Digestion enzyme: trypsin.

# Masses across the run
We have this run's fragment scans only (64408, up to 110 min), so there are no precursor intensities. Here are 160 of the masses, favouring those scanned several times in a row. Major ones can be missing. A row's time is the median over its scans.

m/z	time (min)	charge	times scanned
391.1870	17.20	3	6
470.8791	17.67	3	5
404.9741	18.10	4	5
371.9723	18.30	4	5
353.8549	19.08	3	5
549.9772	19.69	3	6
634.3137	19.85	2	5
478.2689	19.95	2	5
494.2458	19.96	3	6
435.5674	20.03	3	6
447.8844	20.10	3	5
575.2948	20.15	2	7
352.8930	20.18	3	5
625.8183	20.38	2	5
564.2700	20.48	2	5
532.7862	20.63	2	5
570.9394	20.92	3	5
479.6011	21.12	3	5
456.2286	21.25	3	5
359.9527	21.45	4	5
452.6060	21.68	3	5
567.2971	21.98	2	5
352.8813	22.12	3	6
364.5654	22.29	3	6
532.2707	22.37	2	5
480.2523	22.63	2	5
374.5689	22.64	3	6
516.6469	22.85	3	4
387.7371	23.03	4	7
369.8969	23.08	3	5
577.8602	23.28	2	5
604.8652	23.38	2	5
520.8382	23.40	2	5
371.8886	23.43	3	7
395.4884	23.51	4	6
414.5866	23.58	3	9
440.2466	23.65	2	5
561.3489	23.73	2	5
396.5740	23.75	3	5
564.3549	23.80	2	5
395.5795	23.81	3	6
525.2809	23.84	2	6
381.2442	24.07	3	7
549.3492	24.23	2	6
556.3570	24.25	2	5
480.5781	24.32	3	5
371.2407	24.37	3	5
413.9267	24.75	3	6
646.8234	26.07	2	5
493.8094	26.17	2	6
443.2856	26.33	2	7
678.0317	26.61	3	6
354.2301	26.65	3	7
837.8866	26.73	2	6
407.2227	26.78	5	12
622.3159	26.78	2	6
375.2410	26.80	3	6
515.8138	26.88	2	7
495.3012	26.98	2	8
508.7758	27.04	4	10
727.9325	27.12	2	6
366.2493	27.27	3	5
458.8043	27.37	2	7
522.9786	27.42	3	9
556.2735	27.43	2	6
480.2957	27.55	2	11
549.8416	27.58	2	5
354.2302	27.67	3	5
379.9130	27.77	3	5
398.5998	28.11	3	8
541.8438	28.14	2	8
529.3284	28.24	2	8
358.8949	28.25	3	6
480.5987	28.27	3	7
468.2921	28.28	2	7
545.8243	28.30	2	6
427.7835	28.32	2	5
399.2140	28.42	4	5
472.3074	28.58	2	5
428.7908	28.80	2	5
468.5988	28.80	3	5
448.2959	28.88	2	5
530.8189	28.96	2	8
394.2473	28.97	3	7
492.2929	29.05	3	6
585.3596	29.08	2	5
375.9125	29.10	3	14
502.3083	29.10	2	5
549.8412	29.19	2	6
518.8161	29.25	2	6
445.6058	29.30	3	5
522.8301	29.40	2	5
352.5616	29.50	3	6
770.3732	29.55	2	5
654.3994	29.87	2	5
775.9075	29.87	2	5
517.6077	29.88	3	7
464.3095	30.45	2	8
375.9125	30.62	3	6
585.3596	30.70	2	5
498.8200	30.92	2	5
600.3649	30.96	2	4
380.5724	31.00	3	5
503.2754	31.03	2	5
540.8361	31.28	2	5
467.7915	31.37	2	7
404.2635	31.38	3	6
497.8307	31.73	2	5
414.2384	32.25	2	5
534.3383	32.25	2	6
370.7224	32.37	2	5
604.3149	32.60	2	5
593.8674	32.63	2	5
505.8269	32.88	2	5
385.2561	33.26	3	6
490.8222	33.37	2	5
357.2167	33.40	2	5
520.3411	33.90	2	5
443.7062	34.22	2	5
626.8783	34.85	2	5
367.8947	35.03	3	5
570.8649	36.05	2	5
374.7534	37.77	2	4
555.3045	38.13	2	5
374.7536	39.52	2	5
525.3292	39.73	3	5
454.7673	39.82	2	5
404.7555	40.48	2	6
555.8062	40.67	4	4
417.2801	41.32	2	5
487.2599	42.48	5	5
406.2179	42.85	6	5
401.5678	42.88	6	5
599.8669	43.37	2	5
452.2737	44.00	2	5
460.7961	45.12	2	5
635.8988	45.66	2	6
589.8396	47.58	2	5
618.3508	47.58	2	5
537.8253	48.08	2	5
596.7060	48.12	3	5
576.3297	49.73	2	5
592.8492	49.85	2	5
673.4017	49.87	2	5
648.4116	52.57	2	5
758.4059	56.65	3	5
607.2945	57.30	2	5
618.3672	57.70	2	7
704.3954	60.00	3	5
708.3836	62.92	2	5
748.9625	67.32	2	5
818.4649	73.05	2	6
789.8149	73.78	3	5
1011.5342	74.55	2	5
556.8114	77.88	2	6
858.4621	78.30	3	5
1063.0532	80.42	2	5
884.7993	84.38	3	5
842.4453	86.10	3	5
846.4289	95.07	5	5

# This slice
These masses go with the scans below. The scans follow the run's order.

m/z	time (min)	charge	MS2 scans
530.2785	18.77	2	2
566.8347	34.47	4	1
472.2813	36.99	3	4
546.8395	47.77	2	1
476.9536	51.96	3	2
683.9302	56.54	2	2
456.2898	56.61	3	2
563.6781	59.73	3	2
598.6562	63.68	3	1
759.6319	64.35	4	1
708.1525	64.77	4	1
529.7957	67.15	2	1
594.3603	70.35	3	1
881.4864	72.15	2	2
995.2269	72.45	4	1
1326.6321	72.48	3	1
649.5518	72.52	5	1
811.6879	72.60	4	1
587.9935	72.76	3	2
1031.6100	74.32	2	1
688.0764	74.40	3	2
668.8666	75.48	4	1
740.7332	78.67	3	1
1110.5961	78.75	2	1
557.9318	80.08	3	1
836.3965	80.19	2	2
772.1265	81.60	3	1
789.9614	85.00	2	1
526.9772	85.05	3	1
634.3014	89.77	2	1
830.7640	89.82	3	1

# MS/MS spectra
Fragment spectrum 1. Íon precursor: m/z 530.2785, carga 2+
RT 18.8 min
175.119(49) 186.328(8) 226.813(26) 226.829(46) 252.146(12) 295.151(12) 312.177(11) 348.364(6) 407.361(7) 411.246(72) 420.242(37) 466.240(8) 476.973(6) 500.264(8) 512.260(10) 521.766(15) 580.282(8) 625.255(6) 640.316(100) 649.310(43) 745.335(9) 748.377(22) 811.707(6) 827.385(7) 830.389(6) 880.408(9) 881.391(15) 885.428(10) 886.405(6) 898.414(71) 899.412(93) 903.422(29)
Peak identities:
mz,ion
175.119,y1 +R
312.177,y2 +H
411.246,y3 +V
640.316,y6 +GGD
420.242,b1 +[+304.2071]-N[+0.9840]
649.310,b4 +GGD
748.377,b5 +V
295.151,y2-NH3
521.766,p-NH3++
Sequence: [+304.2071]-N[+0.9840]GGDVHR, 98%

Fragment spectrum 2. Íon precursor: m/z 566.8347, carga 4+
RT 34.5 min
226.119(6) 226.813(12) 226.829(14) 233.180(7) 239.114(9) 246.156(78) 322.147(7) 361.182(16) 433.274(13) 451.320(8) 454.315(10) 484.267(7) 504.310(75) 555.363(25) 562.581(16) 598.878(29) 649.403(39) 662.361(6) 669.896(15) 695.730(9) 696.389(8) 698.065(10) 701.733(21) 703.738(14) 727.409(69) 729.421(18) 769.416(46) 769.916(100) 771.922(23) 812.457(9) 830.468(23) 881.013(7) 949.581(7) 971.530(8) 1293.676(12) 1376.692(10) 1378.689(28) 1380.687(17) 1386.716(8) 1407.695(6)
Peak identities:
mz,ion
451.320,y1 +K[+304.2071]
555.363,y4++ +PEK[+304.2071]
598.878,y5++ +S
649.403,y6++ +T
881.013,y10++
433.274,b2 +[+304.2071]-GA
504.310,b3 +A
729.421,b5 +PQ
830.468,b6 +T
484.267,b7++ +H
812.457,b6-H2O
562.581,p-NH3++++
Sequence: [+304.2071]-GAAPQTHTSPEK[+304.2071]K[+304.2071], 99%

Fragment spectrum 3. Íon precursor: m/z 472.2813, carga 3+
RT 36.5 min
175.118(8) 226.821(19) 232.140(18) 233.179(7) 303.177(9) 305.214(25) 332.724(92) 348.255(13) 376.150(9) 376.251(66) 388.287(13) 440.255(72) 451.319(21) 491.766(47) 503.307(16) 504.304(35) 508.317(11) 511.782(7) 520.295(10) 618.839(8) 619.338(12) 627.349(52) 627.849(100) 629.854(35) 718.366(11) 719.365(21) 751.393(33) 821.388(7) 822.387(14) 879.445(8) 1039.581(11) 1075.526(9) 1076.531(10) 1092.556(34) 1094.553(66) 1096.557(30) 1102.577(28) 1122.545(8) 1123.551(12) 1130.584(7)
Peak identities:
mz,ion
451.319,y1 +K[+304.2071]
332.724,y3++ +GR
1039.581,y6 +PYN[+0.9840]
520.295,y6++
376.251,b1 +[+304.2071]-A
751.393,b4 +PYN[+0.9840]
511.782,y6-NH3++
348.255,a1
376.150,internal PYN[+0.9840]
305.214,tag ion
Sequence: [+304.2071]-APYN[+0.9840]GRK[+304.2071], 85%

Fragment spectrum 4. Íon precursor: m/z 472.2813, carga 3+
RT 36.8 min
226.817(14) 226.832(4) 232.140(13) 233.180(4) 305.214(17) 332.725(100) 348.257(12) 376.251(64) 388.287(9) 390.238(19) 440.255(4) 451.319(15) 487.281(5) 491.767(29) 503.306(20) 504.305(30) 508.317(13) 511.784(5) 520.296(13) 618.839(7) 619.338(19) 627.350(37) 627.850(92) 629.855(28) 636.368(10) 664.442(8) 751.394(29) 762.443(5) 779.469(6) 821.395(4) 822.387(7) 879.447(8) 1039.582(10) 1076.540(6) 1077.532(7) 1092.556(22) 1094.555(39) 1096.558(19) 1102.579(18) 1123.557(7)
The same precursor as scan 3 and at about the same time. Recurring here: scan 3's b1, b4, y1, y3++, y6 and y6++.
Peak identities:
mz,ion
451.319,y1 +K[+304.2071]
664.442,y3 +GR
332.725,y3++
779.469,y4 +N[+0.9840]
390.238,y4++
1039.582,y6 +PY
520.296,y6++
376.251,b1 +[+304.2071]-A
636.368,b3 +PY
751.394,b4 +N[+0.9840]
762.443,y4-NH3
511.784,y6-NH3++
348.257,a1
305.214,tag ion
Sequence: [+304.2071]-APYN[+0.9840]GRK[+304.2071], 95%

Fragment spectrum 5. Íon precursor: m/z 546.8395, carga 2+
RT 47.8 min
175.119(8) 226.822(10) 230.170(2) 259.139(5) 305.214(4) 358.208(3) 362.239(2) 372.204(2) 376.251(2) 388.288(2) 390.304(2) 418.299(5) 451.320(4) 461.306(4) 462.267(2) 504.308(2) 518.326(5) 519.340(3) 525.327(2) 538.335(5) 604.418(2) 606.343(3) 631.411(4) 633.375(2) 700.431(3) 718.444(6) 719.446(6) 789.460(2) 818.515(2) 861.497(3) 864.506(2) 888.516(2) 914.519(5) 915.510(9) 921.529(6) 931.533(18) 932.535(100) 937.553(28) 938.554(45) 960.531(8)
Peak identities:
mz,ion
175.119,y1 +R
462.267,y4 +SVT
418.299,b1 +[+304.2071]-L
631.411,b3 +NV
718.444,b4 +S
259.139,y2-NH3
358.208,y3-NH3
700.431,b4-H2O
390.304,a1
305.214,tag ion
Sequence: [+304.2071]-LNVSVTR, 65%; alternatively [+304.2071]-NVLSTVR, 5%
The evidence is split between these peptides.

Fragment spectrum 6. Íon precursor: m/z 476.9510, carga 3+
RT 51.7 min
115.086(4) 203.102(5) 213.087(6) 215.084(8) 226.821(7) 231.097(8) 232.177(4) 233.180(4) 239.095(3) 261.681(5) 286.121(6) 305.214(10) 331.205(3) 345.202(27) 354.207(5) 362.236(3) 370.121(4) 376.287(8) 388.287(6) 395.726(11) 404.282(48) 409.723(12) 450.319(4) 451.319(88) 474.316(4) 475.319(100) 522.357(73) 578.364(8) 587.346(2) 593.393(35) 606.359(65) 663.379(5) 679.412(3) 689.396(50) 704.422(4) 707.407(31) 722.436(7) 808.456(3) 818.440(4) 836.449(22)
Peak identities:
mz,ion
451.319,y1 +K[+304.2071]
522.357,y2 +A
261.681,y2++
593.393,y3 +A
722.436,y4 +E
404.282,b1 +[+304.2071]-V
475.319,b2 +A
606.359,b3 +M
707.407,b4 +T
836.449,b5 +E
704.422,y4-H2O
689.396,b4-H2O
818.440,b5-H2O
376.287,a1
578.364,a3
679.412,a4
808.456,a5
203.102,internal TE-CO
213.087,internal TE-H2O
231.097,internal TE
305.214,tag ion
Sequence: [+304.2071]-VAMTEAAK[+304.2071], 99%

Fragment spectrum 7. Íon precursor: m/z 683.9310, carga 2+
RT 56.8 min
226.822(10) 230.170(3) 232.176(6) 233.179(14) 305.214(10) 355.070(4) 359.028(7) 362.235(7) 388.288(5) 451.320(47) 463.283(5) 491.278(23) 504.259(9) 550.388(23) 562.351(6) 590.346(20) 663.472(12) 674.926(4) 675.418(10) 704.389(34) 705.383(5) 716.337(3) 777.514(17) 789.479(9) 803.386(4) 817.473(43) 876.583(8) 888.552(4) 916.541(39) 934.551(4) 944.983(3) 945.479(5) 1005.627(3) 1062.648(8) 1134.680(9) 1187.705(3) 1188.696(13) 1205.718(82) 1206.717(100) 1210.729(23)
Peak identities:
mz,ion
451.320,y1 +K[+304.2071]
550.388,y2 +V
663.472,y3 +L
777.514,y4 +N
876.583,y5 +V
1005.627,y6 +E
362.235,b1 +[+304.2071]-G
491.278,b2 +E
590.346,b3 +V
704.389,b4 +N
817.473,b5 +L
916.541,b6 +V
463.283,a2
562.351,a3
789.479,a5
888.552,a6
674.926,p-H2O++
675.418,p-NH3++
305.214,tag ion
Sequence: [+304.2071]-GEVNLVK[+304.2071], 99%

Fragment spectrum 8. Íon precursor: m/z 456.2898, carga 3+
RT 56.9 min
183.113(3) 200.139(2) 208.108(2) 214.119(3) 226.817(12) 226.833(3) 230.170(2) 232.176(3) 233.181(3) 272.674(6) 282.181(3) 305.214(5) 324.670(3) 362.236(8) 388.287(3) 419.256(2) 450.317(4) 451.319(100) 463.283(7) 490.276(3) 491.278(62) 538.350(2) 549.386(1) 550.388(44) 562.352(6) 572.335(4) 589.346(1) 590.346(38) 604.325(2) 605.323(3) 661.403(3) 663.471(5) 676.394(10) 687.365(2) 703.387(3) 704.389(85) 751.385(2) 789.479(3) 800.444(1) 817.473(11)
The same neutral mass as scan 7, in a different charge state and at about the same time. Recurring here: that scan's b1, b2, b3, b4, b5, y1, y2 and y3.
Peak identities:
mz,ion
451.319,y1 +K[+304.2071]
550.388,y2 +V
663.471,y3 +L
362.236,b1 +[+304.2071]-G
491.278,b2 +E
590.346,b3 +V
704.389,b4 +N
817.473,b5 +L
572.335,b3-H2O
687.365,b4-NH3
800.444,b5-NH3
463.283,a2
562.352,a3
676.394,a4
789.479,a5
214.119,internal VN
305.214,tag ion
Sequence: [+304.2071]-GEVNLVK[+304.2071], 98%

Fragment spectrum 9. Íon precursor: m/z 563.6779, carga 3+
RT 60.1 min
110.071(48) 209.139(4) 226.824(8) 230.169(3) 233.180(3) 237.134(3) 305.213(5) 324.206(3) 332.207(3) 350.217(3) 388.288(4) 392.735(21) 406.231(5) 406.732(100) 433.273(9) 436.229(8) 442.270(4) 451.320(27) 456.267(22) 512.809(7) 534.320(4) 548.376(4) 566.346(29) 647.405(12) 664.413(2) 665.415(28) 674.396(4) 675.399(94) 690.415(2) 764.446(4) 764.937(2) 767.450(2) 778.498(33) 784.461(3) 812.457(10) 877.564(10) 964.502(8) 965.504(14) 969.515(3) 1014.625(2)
Peak identities:
mz,ion
451.320,y1 +K[+304.2071]
566.346,y2 +D
665.415,y3 +V
778.498,y4 +L
877.564,y5 +V
1014.625,y6 +H
433.273,b1 +[+304.2071]-Q
675.399,b3 +EI
812.457,b4 +H
406.732,b4++
456.267,b5++ +V
512.809,b6++ +L
324.206,y3-H2O++
534.320,a2
647.405,a3
784.461,a4
209.139,internal HV-CO
237.134,internal HV
350.217,internal IHV
110.071,imm(H)
305.213,tag ion
Sequence: [+304.2071]-QEIHVLVDK[+304.2071], 65%; alternatively [+304.2071]-QEIHVIVDK[+304.2071], 35%
The sequence fits with Ile and with Leu.

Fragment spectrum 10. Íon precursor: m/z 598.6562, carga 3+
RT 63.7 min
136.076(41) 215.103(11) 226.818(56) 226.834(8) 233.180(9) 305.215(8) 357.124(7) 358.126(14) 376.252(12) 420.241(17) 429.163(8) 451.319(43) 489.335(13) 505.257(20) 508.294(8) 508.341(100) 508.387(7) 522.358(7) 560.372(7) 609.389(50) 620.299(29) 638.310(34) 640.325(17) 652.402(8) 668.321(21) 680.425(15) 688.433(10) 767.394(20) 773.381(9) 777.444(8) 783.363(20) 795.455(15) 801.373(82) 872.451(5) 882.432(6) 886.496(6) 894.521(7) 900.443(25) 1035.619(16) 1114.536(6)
Peak identities:
mz,ion
451.319,y1 +K[+304.2071]
508.341,y2 +G
609.389,y3 +T
680.425,y4 +A
795.455,y5 +D
894.521,y6 +V
420.241,b1 +[+304.2071]-D
638.310,b2 +W[+31.9898]
801.373,b3 +Y
900.443,b4 +V
1114.536,b6 +VD
777.444,y5-H2O
620.299,b2-H2O
783.363,b3-H2O
882.432,b4-H2O
773.381,a3
872.451,a4
215.103,internal VD
136.076,imm(Y)
305.215,tag ion
Sequence: [+304.2071]-DW[+31.9898]YVVDATGK[+304.2071], 90%

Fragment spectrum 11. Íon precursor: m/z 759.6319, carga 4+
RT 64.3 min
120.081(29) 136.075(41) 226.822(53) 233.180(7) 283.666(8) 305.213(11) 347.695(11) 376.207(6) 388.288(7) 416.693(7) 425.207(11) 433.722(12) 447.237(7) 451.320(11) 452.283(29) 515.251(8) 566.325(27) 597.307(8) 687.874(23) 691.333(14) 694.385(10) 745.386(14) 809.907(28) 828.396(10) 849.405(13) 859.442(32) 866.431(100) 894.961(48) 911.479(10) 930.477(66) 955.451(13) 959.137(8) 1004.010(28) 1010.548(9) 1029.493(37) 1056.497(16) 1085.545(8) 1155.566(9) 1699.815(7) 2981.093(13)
Peak identities:
mz,ion
691.333,y6
828.396,y7 +H
687.874,y9++ +K[+304.2071]N
745.386,y10++ +D
809.907,y11++ +E
859.442,y12++ +V
894.961,y13++ +A
930.477,y14++ +A
1004.010,y15++ +F
1085.545,y16++ +Y
452.283,b1 +[+304.2071]-F
566.325,b2 +N
694.385,b3 +Q
866.431,b5 +GD
1029.493,b6 +Y
849.405,b5-NH3
120.081,imm(F)
136.075,imm(Y)
305.213,tag ion
Sequence: [+304.2071]-FNQGDYFAAVEDK[+304.2071]NHSENVSR, 99%
Likely interfering peptide: [+304.2071]-QDYTVVIVTHNMQQAAR, charge 3, m/z 760.07; its peaks: b5 911.479, y8 955.451, b6 1010.548, y9 1056.497, y10 1155.566

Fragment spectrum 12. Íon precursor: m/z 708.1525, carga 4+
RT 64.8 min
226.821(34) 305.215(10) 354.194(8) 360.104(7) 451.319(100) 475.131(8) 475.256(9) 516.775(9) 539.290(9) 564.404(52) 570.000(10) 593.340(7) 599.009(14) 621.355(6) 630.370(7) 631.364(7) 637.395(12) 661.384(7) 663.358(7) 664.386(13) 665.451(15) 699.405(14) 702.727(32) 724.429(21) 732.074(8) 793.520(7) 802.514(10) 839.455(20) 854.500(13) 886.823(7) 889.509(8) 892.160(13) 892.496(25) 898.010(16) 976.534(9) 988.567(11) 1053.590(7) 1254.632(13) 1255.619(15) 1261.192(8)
Peak identities:
mz,ion
451.319,y1 +K[+304.2071]
637.395,y2 +W
724.429,y3 +S
839.455,y4 +D
854.500,b9++
570.000,b9+++
898.010,b10++ +S
599.009,b10+++
631.364,b11+++ +P
664.386,b12+++ +V
1053.590,b13++ +D
702.727,b13+++
889.509,b10-NH3++
305.215,tag ion
Sequence: [+304.2071]-SRIDK[+304.2071]LEQESPVDSWK[+304.2071], 90%

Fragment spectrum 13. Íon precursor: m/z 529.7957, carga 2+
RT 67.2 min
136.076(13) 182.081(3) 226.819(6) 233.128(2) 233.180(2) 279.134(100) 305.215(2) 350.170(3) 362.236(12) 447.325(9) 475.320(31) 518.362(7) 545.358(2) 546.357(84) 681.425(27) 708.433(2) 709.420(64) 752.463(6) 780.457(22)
Peak identities:
mz,ion
182.081,y1 +Y
279.134,y2 +P
350.170,y3 +A
362.236,b1 +[+304.2071]-G
475.320,b2 +L
546.357,b3 +A
709.420,b4 +Y
780.457,b5 +A
447.325,a2
518.362,a3
681.425,a4
752.463,a5
136.076,imm(Y)
305.215,tag ion
Sequence: [+304.2071]-GLAYAPY, 99%

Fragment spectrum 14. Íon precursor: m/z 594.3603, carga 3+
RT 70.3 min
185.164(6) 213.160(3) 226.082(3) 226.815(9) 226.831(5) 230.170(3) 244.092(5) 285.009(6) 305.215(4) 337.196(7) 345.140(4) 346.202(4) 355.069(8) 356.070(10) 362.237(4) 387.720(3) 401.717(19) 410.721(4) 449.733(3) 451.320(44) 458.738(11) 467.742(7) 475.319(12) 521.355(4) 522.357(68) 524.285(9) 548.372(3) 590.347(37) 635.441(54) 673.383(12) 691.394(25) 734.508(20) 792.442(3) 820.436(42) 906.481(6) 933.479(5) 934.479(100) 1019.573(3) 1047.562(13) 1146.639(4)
Peak identities:
mz,ion
451.320,y1 +K[+304.2071]
522.357,y2 +A
635.441,y3 +I
734.508,y4 +V
362.237,b1 +[+304.2071]-G
475.319,b2 +L
590.347,b3 +D
691.394,b4 +T
820.436,b5 +E
934.479,b6 +N
1047.562,b7 +I
1146.639,b8 +V
673.383,b4-H2O
792.442,a5
906.481,a6
1019.573,a7
185.164,internal IV-CO
213.160,internal IV
226.082,internal EN-H2O
244.092,internal EN
345.140,internal TEN
305.215,tag ion
Sequence: [+304.2071]-GLDTENIVIAK[+304.2071], 99%

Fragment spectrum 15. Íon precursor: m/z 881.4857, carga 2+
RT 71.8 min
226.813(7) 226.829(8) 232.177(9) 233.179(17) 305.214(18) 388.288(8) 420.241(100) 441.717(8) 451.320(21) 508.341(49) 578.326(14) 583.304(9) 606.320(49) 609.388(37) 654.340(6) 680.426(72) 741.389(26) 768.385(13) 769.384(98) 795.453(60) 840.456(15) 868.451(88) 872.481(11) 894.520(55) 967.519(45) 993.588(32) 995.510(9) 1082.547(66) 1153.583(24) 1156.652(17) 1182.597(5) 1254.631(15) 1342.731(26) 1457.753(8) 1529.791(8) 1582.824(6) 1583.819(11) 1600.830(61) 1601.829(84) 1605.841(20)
Relative to scan 10, this peptide measures about 31.99 Da lighter. Shared peaks include that scan's b1, y1, y2, y3, y4, y5 and y6. Moved by the same mass: that scan's b2 to 606.320, b3 to 769.384, b4 to 868.451, b6 to 1082.547.
Peak identities:
mz,ion
451.320,y1 +K[+304.2071]
508.341,y2 +G
609.388,y3 +T
680.426,y4 +A
795.453,y5 +D
894.520,y6 +V
993.588,y7 +V
1156.652,y8 +Y
1342.731,y9 +W
420.241,b1 +[+304.2071]-D
606.320,b2 +W
769.384,b3 +Y
868.451,b4 +V
967.519,b5 +V
1082.547,b6 +D
1153.583,b7 +A
1254.631,b8 +T
578.326,a2
741.389,a3
840.456,a4
872.481,p-H2O++
305.214,tag ion
Sequence: [+304.2071]-DWYVVDATGK[+304.2071], 99%

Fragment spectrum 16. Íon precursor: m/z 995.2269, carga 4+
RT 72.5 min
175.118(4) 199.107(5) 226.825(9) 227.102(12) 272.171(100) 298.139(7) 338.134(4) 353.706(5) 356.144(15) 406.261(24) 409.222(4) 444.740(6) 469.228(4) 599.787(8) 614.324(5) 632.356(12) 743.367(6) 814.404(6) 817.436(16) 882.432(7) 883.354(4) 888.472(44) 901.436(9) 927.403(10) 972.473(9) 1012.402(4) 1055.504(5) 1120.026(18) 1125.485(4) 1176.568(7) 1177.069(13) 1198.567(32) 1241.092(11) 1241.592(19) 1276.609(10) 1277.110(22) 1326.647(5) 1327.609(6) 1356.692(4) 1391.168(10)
Peak identities:
mz,ion
175.118,y1 +R
272.171,y2 +P
614.324,y5 +QVD
743.367,y6 +E
814.404,y7 +A
901.436,y8 +S
972.473,y9 +A
1198.567,y11 +PE
599.787,y11++
1327.609,y12 +E
406.261,b1 +[+304.2071]-T
632.356,b3 +PE
817.436,b5 +GQ
888.472,b6 +A
1356.692,b10
1055.504,b16++
1120.026,b17++ +E
1176.568,b18++ +I
1241.092,b19++ +E
1276.609,b20++ +A
199.107,internal PE-CO
227.102,internal PE
298.139,internal APE
338.134,internal PEE-H2O
356.144,internal PEE
469.228,internal PEEI
1177.069,b18++ isotope
1241.592,b19++ isotope
1277.110,b20++ isotope
Sequence: [+304.2071]-TPEGQAPEEIIMDQHEEIEAVEPEASAEQVDPR, 99%

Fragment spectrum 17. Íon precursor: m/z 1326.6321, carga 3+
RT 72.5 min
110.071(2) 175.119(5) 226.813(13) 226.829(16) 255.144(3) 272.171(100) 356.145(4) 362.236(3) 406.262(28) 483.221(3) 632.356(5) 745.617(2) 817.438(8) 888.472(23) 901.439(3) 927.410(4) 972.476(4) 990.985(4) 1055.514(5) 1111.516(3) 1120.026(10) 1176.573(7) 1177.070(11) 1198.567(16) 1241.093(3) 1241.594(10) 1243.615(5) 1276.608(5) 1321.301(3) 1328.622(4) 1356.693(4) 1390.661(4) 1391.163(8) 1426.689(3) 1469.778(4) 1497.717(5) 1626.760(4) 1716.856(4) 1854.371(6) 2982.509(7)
Same neutral mass as scan 16, at another charge and at about the same time. The peaks in common include that scan's b18++, b19++, b20++, y1, y2, y8, y9 and y11.
Peak identities:
mz,ion
175.119,y1 +R
272.171,y2 +P
901.439,y8
972.476,y9 +A
1198.567,y11 +PE
1426.689,y13 +VE
1497.717,y14 +A
1626.760,y15 +E
406.262,b1 +[+304.2071]-T
632.356,b3 +PE
817.438,b5 +GQ
888.472,b6 +A
1243.615,b9 +PEE
1356.693,b10 +I
1469.778,b11 +I
990.985,b15++
1055.514,b16++ +E
1120.026,b17++ +E
1176.573,b18++ +I
1241.093,b19++ +E
1276.608,b20++ +A
1390.661,b22++ +VE
255.144,y2-NH3
1111.516,b17-NH3++
356.145,internal PEE
483.221,internal PEGQA
110.071,imm(H)
1177.070,b18++ isotope
1391.163,b22++ isotope
Sequence: [+304.2071]-TPEGQAPEEIIMDQHEEIEAVEPEASAEQVDPR, 99%

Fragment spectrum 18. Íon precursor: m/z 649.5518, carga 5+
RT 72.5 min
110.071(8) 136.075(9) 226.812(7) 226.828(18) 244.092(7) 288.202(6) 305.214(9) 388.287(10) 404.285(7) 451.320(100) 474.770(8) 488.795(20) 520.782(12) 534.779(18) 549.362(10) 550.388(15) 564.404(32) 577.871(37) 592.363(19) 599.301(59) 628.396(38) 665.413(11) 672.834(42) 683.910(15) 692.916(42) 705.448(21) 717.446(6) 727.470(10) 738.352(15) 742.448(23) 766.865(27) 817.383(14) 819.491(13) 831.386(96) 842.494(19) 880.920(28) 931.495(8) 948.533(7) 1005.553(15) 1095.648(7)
Peak identities:
mz,ion
451.320,y1 +K[+304.2071]
550.388,y2 +V
665.413,y3 +D
549.362,y4++ +K[+304.2071]
577.871,y5++ +G
628.396,y6++ +T
692.916,y7++ +E
742.448,y8++ +V
931.495,b6
534.779,b7++ +H
599.301,b8++ +E
672.834,b9++ +F
738.352,b10++ +M
766.865,b11++ +G
831.386,b12++ +E
880.920,b13++ +V
683.910,y7-H2O++
110.071,imm(H)
305.214,tag ion
Sequence: [+304.2071]-HGDIFGHEFMGEVVETGK[+304.2071]DVK[+304.2071], 99%
Likely interfering peptide: [+304.2071]-VTSINEGVDYLK[+304.2071], charge 3, m/z 649.37; its peaks: y2 564.404, b3 592.363, b4 705.448, y3 727.470, b5 819.491, y4 842.494, b6 948.533, b7 1005.553

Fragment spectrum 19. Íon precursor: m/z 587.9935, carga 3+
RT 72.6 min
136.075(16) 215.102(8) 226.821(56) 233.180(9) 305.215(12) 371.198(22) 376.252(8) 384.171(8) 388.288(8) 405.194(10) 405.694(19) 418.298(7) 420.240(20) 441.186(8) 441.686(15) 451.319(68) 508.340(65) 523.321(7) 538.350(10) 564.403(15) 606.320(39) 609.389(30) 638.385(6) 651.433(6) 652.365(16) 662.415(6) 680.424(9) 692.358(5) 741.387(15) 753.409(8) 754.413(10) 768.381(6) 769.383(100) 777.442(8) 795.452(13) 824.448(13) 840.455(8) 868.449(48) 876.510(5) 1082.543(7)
The same neutral mass as scan 15, at another charge. Shared peaks include scan 15's b3, b4, b6, y1, y2, y3, y4 and y5.
Peak identities:
mz,ion
451.319,y1 +K[+304.2071]
508.340,y2 +G
609.389,y3 +T
680.424,y4 +A
795.452,y5 +D
420.240,b1 +[+304.2071]-D
606.320,b2 +W
769.383,b3 +Y
868.449,b4 +V
1082.543,b6 +VD
662.415,y4-H2O
777.442,y5-H2O
876.510,y6-H2O
741.387,a3
840.455,a4
215.102,internal VD
136.075,imm(Y)
305.215,tag ion
Sequence: [+304.2071]-DWYVVDATGK[+304.2071], 99%

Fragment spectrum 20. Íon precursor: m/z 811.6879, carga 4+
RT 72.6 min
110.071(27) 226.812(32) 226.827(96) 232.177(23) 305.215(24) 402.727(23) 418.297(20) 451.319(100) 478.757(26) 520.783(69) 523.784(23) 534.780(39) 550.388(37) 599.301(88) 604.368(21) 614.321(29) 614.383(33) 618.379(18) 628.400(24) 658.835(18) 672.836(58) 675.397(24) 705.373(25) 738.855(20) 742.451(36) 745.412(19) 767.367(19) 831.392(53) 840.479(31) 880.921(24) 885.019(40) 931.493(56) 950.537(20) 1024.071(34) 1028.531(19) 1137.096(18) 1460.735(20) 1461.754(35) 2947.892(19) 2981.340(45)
Same neutral mass as scan 18, at another charge and at about the same time. The peaks in common include that scan's b8++, b9++, b12++, b13++, y1, y2, y6++ and y8++.
Peak identities:
mz,ion
451.319,y1 +K[+304.2071]
550.388,y2 +V
628.400,y6++
742.451,y8++ +VE
885.019,y11++ +GEV
950.537,y12++ +M
1024.071,y13++ +F
614.321,b3 +[+304.2071]-HGD
931.493,b6 +IFG
534.780,b7++ +H
599.301,b8++ +E
672.836,b9++ +F
831.392,b12++ +MGE
880.921,b13++ +V
110.071,imm(H)
305.215,tag ion
Sequence: [+304.2071]-HGDIFGHEFMGEVVETGK[+304.2071]DVK[+304.2071], 99%

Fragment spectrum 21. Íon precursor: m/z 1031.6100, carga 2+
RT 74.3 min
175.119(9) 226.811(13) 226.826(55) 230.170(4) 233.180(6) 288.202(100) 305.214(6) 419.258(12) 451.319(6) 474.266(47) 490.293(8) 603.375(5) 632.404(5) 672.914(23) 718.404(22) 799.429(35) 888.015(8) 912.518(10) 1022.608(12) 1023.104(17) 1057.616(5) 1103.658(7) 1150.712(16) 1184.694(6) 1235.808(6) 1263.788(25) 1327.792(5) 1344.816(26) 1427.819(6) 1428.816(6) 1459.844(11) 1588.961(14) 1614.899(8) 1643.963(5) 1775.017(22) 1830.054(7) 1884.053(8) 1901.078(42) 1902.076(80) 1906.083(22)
Peak identities:
mz,ion
175.119,y1 +R
288.202,y2 +L
474.266,y4 +AD
799.429,y7 +PLD
912.518,y8 +I
1344.816,y9 +K[+304.2071]
672.914,y9++
1459.844,y10 +D
1643.963,y12 +AL
419.258,b1 +[+304.2071]-N
490.293,b2 +A
603.375,b3 +L
718.404,b4 +D
1150.712,b5 +K[+304.2071]
1263.788,b6 +I
632.404,b6++
1588.961,b9 +PLD
1775.017,b11 +AD
888.015,b11++
1327.792,y9-NH3
1022.608,p-H2O++
1023.104,p-NH3++
305.214,tag ion
Sequence: [+304.2071]-NALDK[+304.2071]IPLDADLR, 99%

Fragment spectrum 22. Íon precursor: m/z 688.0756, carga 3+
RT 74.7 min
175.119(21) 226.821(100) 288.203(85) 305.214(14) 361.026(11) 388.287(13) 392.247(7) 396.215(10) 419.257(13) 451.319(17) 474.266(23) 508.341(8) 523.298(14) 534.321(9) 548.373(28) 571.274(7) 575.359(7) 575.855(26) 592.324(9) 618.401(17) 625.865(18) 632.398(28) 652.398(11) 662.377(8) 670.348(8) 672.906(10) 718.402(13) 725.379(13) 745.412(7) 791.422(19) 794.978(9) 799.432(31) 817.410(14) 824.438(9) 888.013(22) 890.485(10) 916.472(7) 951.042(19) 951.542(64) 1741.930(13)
The same neutral mass as scan 21, in a different charge state and at about the same time. Recurring here: scan 21's b4, b6++, b11++, y1, y2, y4, y7 and y9++.
Peak identities:
mz,ion
175.119,y1 +R
288.203,y2 +L
474.266,y4 +AD
799.432,y7 +PLD
672.906,y9++ +K[+304.2071]I
419.257,b1 +[+304.2071]-N
718.402,b4 +ALD
575.855,b5++ +K[+304.2071]
632.398,b6++ +I
794.978,b9++ +PLD
888.013,b11++ +AD
305.214,tag ion
Sequence: [+304.2071]-NALDK[+304.2071]IPLDADLR, 99%

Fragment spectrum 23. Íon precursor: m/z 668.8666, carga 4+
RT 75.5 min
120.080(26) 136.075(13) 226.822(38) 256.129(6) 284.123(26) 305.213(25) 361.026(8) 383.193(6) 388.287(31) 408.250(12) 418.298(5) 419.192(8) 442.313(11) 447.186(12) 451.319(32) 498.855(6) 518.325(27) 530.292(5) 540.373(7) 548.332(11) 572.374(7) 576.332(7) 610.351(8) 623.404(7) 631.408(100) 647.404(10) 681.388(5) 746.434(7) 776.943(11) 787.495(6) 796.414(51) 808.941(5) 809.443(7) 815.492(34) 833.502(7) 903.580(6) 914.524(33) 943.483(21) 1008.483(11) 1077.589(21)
Peak identities:
mz,ion
451.319,y1 +K[+304.2071]
442.313,y2++ +K[+304.2071]
498.855,y3++ +L
572.374,y4++ +M[+15.9949]
808.941,y8++
610.351,b3 +[+304.2071]-FGT
681.388,b4 +A
796.414,b5 +D
943.483,b6 +F
540.373,y4-CH4SO++
776.943,y8-CH4SO++
120.080,imm(F)
305.213,tag ion
809.443,y8++ isotope
Sequence: [+304.2071]-FGTADFINDEDM[+15.9949]LK[+304.2071]K[+304.2071], 99%

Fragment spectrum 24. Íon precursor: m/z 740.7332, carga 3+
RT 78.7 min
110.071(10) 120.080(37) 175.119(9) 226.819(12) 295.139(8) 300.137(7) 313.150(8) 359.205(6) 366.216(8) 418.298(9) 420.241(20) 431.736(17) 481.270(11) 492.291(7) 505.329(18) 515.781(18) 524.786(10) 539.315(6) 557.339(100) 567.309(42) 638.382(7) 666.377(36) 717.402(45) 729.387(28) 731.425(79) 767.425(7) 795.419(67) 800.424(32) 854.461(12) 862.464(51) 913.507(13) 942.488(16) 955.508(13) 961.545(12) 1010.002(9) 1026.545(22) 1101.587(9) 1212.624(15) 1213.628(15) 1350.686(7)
Peak identities:
mz,ion
175.119,y1 +R
557.339,y5
729.387,y7 +GD
800.424,y8 +A
913.507,y9 +L
1101.587,y11 +ST
418.298,b1 +[+304.2071]-L
505.329,b2 +S
731.425,b4 +PE
862.464,b5 +M
Sequence: [+304.2071]-LSPEMVSASTLAGDPITAR, 99%
Likely interfering peptide: [+304.2071]-DFVEFPSQINEHWATHPQVFAR, charge 4, m/z 740.62; its peaks: y4 492.291, b2 567.309, b3 666.377, y6 717.402, b4 795.419, y7 854.461, b5 942.488, y8 955.508, y9 1026.545, y10 1212.624

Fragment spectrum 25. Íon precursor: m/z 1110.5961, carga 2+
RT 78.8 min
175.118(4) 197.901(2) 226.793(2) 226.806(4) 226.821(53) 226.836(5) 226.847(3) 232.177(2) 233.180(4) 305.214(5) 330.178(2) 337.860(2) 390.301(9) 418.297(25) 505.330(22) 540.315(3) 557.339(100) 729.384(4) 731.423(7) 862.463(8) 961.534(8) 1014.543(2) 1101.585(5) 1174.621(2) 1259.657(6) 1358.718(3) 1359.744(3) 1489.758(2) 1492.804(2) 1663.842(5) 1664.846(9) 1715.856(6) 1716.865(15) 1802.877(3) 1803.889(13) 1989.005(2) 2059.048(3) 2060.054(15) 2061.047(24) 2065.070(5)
The same neutral mass as scan 24, at another charge and at about the same time. Recurring here: that scan's b1, b2, b4, b5, y1, y5, y7 and y11.
Peak identities:
mz,ion
175.118,y1 +R
557.339,y5
729.384,y7 +GD
1014.543,y10 +TLA
1101.585,y11 +S
1259.657,y13 +SA
1358.718,y14 +V
1489.758,y15 +M
1715.856,y17 +PE
1802.877,y18 +S
418.297,b1 +[+304.2071]-L
505.330,b2 +S
731.423,b4 +PE
862.463,b5 +M
961.534,b6 +V
1663.842,b14
330.178,y3-NH3
540.315,y5-NH3
390.301,a1
305.214,tag ion
1664.846,b14 isotope
Sequence: [+304.2071]-LSPEMVSASTLAGDPITAR, 99%

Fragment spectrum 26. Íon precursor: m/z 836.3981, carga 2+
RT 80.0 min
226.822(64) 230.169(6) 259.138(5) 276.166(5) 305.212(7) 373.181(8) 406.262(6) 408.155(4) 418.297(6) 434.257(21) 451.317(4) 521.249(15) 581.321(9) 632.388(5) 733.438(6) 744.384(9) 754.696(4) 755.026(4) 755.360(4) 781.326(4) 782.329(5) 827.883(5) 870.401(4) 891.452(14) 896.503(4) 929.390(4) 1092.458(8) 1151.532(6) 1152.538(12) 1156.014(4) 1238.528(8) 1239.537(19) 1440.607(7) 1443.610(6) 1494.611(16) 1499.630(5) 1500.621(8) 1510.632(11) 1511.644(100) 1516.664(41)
Peak identities:
mz,ion
276.166,y2 +TR
521.249,y4 +MN
781.326,y6 +ME
1238.528,y9 +FYF
434.257,b1 +[+304.2071]-E
581.321,b2 +F
744.384,b3 +Y
891.452,b4 +F
1151.532,b6 +ME
259.138,y2-NH3
373.181,y3-NH3
406.262,a1
827.883,p-NH3++
408.155,internal FME
305.212,tag ion
Sequence: [+304.2071]-EFYFMEMNTR, 99%

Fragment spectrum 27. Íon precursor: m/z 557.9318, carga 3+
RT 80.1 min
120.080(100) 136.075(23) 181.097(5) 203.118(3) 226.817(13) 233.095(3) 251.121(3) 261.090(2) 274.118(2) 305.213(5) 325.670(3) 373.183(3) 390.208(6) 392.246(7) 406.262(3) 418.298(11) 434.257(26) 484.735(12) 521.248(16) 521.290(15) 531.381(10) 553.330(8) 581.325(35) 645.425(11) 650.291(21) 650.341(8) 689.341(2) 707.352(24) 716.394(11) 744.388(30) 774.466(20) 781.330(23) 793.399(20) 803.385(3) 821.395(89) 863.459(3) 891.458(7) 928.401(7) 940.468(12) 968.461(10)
Same neutral mass as scan 26, in a different charge state and at about the same time. Recurring here: scan 26's b1, b2, b3, b4, y4 and y6.
Peak identities:
mz,ion
390.208,y3 +NTR
521.248,y4 +M
650.291,y5 +E
781.330,y6 +M
928.401,y7 +F
434.257,b1 +[+304.2071]-E
581.325,b2 +F
744.388,b3 +Y
891.458,b4 +F
373.183,y3-NH3
406.262,a1
553.330,a2
716.394,a3
863.459,a4
233.095,internal ME-CO
261.090,internal ME
120.080,imm(F)
136.075,imm(Y)
305.213,tag ion
Sequence: [+304.2071]-EFYFMEMNTR, 99%

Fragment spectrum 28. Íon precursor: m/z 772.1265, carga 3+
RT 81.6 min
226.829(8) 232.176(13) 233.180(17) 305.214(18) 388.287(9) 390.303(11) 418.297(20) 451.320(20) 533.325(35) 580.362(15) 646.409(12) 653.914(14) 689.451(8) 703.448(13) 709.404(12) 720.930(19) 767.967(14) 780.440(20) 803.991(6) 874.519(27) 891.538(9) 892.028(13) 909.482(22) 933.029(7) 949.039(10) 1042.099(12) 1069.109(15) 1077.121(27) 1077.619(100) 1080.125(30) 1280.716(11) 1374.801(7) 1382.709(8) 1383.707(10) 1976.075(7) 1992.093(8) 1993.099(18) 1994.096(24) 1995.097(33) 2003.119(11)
Peak identities:
mz,ion
451.320,y1 +K[+304.2071]
580.362,y2 +E
709.404,y3 +E
780.440,y4 +A
909.482,y5 +E
720.930,y7++ +K[+304.2071]V
949.039,y11++
418.297,b1 +[+304.2071]-I
533.325,b2 +D
646.409,b3 +L
874.519,b5 +LD
653.914,b6++ +K[+304.2071]
703.448,b7++ +V
767.967,b8++ +E
390.303,a1
305.214,tag ion
Sequence: [+304.2071]-IDLLDK[+304.2071]VEAEEK[+304.2071], 99%

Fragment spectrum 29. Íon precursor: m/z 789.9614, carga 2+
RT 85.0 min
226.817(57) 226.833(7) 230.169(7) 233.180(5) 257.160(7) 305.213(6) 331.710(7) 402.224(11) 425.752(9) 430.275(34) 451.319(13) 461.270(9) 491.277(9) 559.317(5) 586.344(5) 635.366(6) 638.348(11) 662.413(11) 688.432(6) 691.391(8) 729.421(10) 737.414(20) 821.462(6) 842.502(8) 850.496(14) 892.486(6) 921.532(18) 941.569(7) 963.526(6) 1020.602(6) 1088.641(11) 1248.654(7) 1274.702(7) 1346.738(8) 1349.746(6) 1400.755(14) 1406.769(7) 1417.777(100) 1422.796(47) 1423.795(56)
Peak identities:
mz,ion
430.275,y4
559.317,y5 +E
729.421,y7 +AV
842.502,y8 +L
941.569,y9 +V
1088.641,y10 +F
491.277,b2 +[+304.2071]-GE
638.348,b3 +F
737.414,b4 +V
850.496,b5 +L
921.532,b6 +A
1020.602,b7 +V
257.160,y2-NH3
305.213,tag ion
Sequence: [+304.2071]-GEFVLAVEGVVR, 99%

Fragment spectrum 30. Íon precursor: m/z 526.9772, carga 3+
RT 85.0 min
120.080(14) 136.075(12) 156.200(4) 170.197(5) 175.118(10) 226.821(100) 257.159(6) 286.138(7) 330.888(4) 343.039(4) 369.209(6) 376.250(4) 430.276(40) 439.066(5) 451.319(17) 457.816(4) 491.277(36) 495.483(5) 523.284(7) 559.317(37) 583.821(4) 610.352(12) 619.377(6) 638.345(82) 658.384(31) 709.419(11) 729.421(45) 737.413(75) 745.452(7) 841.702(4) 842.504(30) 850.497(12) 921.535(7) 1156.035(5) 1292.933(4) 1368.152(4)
Same neutral mass as scan 29, at another charge and at about the same time. The peaks in common include that scan's b3, b4, b5, b6, y4, y5, y7 and y8.
Peak identities:
mz,ion
175.118,y1 +R
430.276,y4 +GVV
559.317,y5 +E
658.384,y6 +V
729.421,y7 +A
842.504,y8 +L
491.277,b2 +[+304.2071]-GE
638.345,b3 +F
737.413,b4 +V
850.497,b5 +L
921.535,b6 +A
257.159,y2-NH3
610.352,a3
709.419,a4
286.138,internal VEG
120.080,imm(F)
Sequence: [+304.2071]-GEFVLAVEGVVR, 99%

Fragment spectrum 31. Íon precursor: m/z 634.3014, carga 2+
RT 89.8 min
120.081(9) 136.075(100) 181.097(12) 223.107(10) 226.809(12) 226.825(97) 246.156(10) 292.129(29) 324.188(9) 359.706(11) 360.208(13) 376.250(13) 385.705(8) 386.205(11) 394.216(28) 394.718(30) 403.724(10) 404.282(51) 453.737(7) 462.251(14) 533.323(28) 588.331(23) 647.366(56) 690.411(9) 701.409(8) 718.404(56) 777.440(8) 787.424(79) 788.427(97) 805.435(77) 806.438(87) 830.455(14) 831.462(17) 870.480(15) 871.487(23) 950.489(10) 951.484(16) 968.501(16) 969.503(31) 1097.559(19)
Peak identities: no assignments
Sequence: none found

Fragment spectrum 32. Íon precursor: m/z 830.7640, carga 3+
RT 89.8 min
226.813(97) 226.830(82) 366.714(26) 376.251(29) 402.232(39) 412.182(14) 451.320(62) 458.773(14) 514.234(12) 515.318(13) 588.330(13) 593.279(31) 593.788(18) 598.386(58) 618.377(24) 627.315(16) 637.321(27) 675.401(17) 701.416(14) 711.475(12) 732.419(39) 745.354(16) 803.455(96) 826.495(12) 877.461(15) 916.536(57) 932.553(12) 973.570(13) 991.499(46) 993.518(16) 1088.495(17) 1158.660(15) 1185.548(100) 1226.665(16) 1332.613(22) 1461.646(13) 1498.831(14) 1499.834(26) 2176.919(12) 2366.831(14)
Peak identities:
mz,ion
514.234,y4
627.315,y5 +I
1088.495,y10
1185.548,y11 +P
593.279,y11++
1332.613,y12 +F
1461.646,y13 +E
376.251,b1 +[+304.2071]-A
618.377,b3 +LE
732.419,b4 +N
803.455,b5 +A
916.536,b6 +L
1158.660,b8 +LE
Sequence: [+304.2071]-ALENALLEFPGCAMVISHDR, 99%

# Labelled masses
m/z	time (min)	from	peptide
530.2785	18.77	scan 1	[+304.2071]-N[+0.9840]GGDVHR
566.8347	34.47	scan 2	[+304.2071]-GAAPQTHTSPEK[+304.2071]K[+304.2071]
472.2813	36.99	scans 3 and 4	[+304.2071]-APYN[+0.9840]GRK[+304.2071]
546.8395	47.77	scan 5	[+304.2071]-LNVSVTR (uncertain)
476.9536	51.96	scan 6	[+304.2071]-VAMTEAAK[+304.2071]
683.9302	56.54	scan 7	[+304.2071]-GEVNLVK[+304.2071]
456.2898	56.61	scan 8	[+304.2071]-GEVNLVK[+304.2071]
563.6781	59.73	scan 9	[+304.2071]-QEIHVLVDK[+304.2071] (I or L uncertain)
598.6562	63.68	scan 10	[+304.2071]-DW[+31.9898]YVVDATGK[+304.2071]
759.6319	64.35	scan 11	[+304.2071]-FNQGDYFAAVEDK[+304.2071]NHSENVSR
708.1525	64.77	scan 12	[+304.2071]-SRIDK[+304.2071]LEQESPVDSWK[+304.2071]
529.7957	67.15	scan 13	[+304.2071]-GLAYAPY
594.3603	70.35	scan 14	[+304.2071]-GLDTENIVIAK[+304.2071]
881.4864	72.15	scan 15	[+304.2071]-DWYVVDATGK[+304.2071]
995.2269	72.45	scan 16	[+304.2071]-TPEGQAPEEIIMDQHEEIEAVEPEASAEQVDPR
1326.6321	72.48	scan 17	[+304.2071]-TPEGQAPEEIIMDQHEEIEAVEPEASAEQVDPR
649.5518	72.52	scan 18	[+304.2071]-HGDIFGHEFMGEVVETGK[+304.2071]DVK[+304.2071]
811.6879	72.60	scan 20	[+304.2071]-HGDIFGHEFMGEVVETGK[+304.2071]DVK[+304.2071]
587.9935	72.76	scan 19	[+304.2071]-DWYVVDATGK[+304.2071]
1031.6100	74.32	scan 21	[+304.2071]-NALDK[+304.2071]IPLDADLR
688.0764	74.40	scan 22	[+304.2071]-NALDK[+304.2071]IPLDADLR
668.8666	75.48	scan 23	[+304.2071]-FGTADFINDEDM[+15.9949]LK[+304.2071]K[+304.2071]
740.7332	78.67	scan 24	[+304.2071]-LSPEMVSASTLAGDPITAR
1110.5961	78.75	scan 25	[+304.2071]-LSPEMVSASTLAGDPITAR
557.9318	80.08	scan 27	[+304.2071]-EFYFMEMNTR
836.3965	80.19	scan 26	[+304.2071]-EFYFMEMNTR
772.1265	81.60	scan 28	[+304.2071]-IDLLDK[+304.2071]VEAEEK[+304.2071]
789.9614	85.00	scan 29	[+304.2071]-GEFVLAVEGVVR
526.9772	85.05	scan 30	[+304.2071]-GEFVLAVEGVVR
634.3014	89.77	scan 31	unassigned
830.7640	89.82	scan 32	[+304.2071]-ALENALLEFPGCAMVISHDR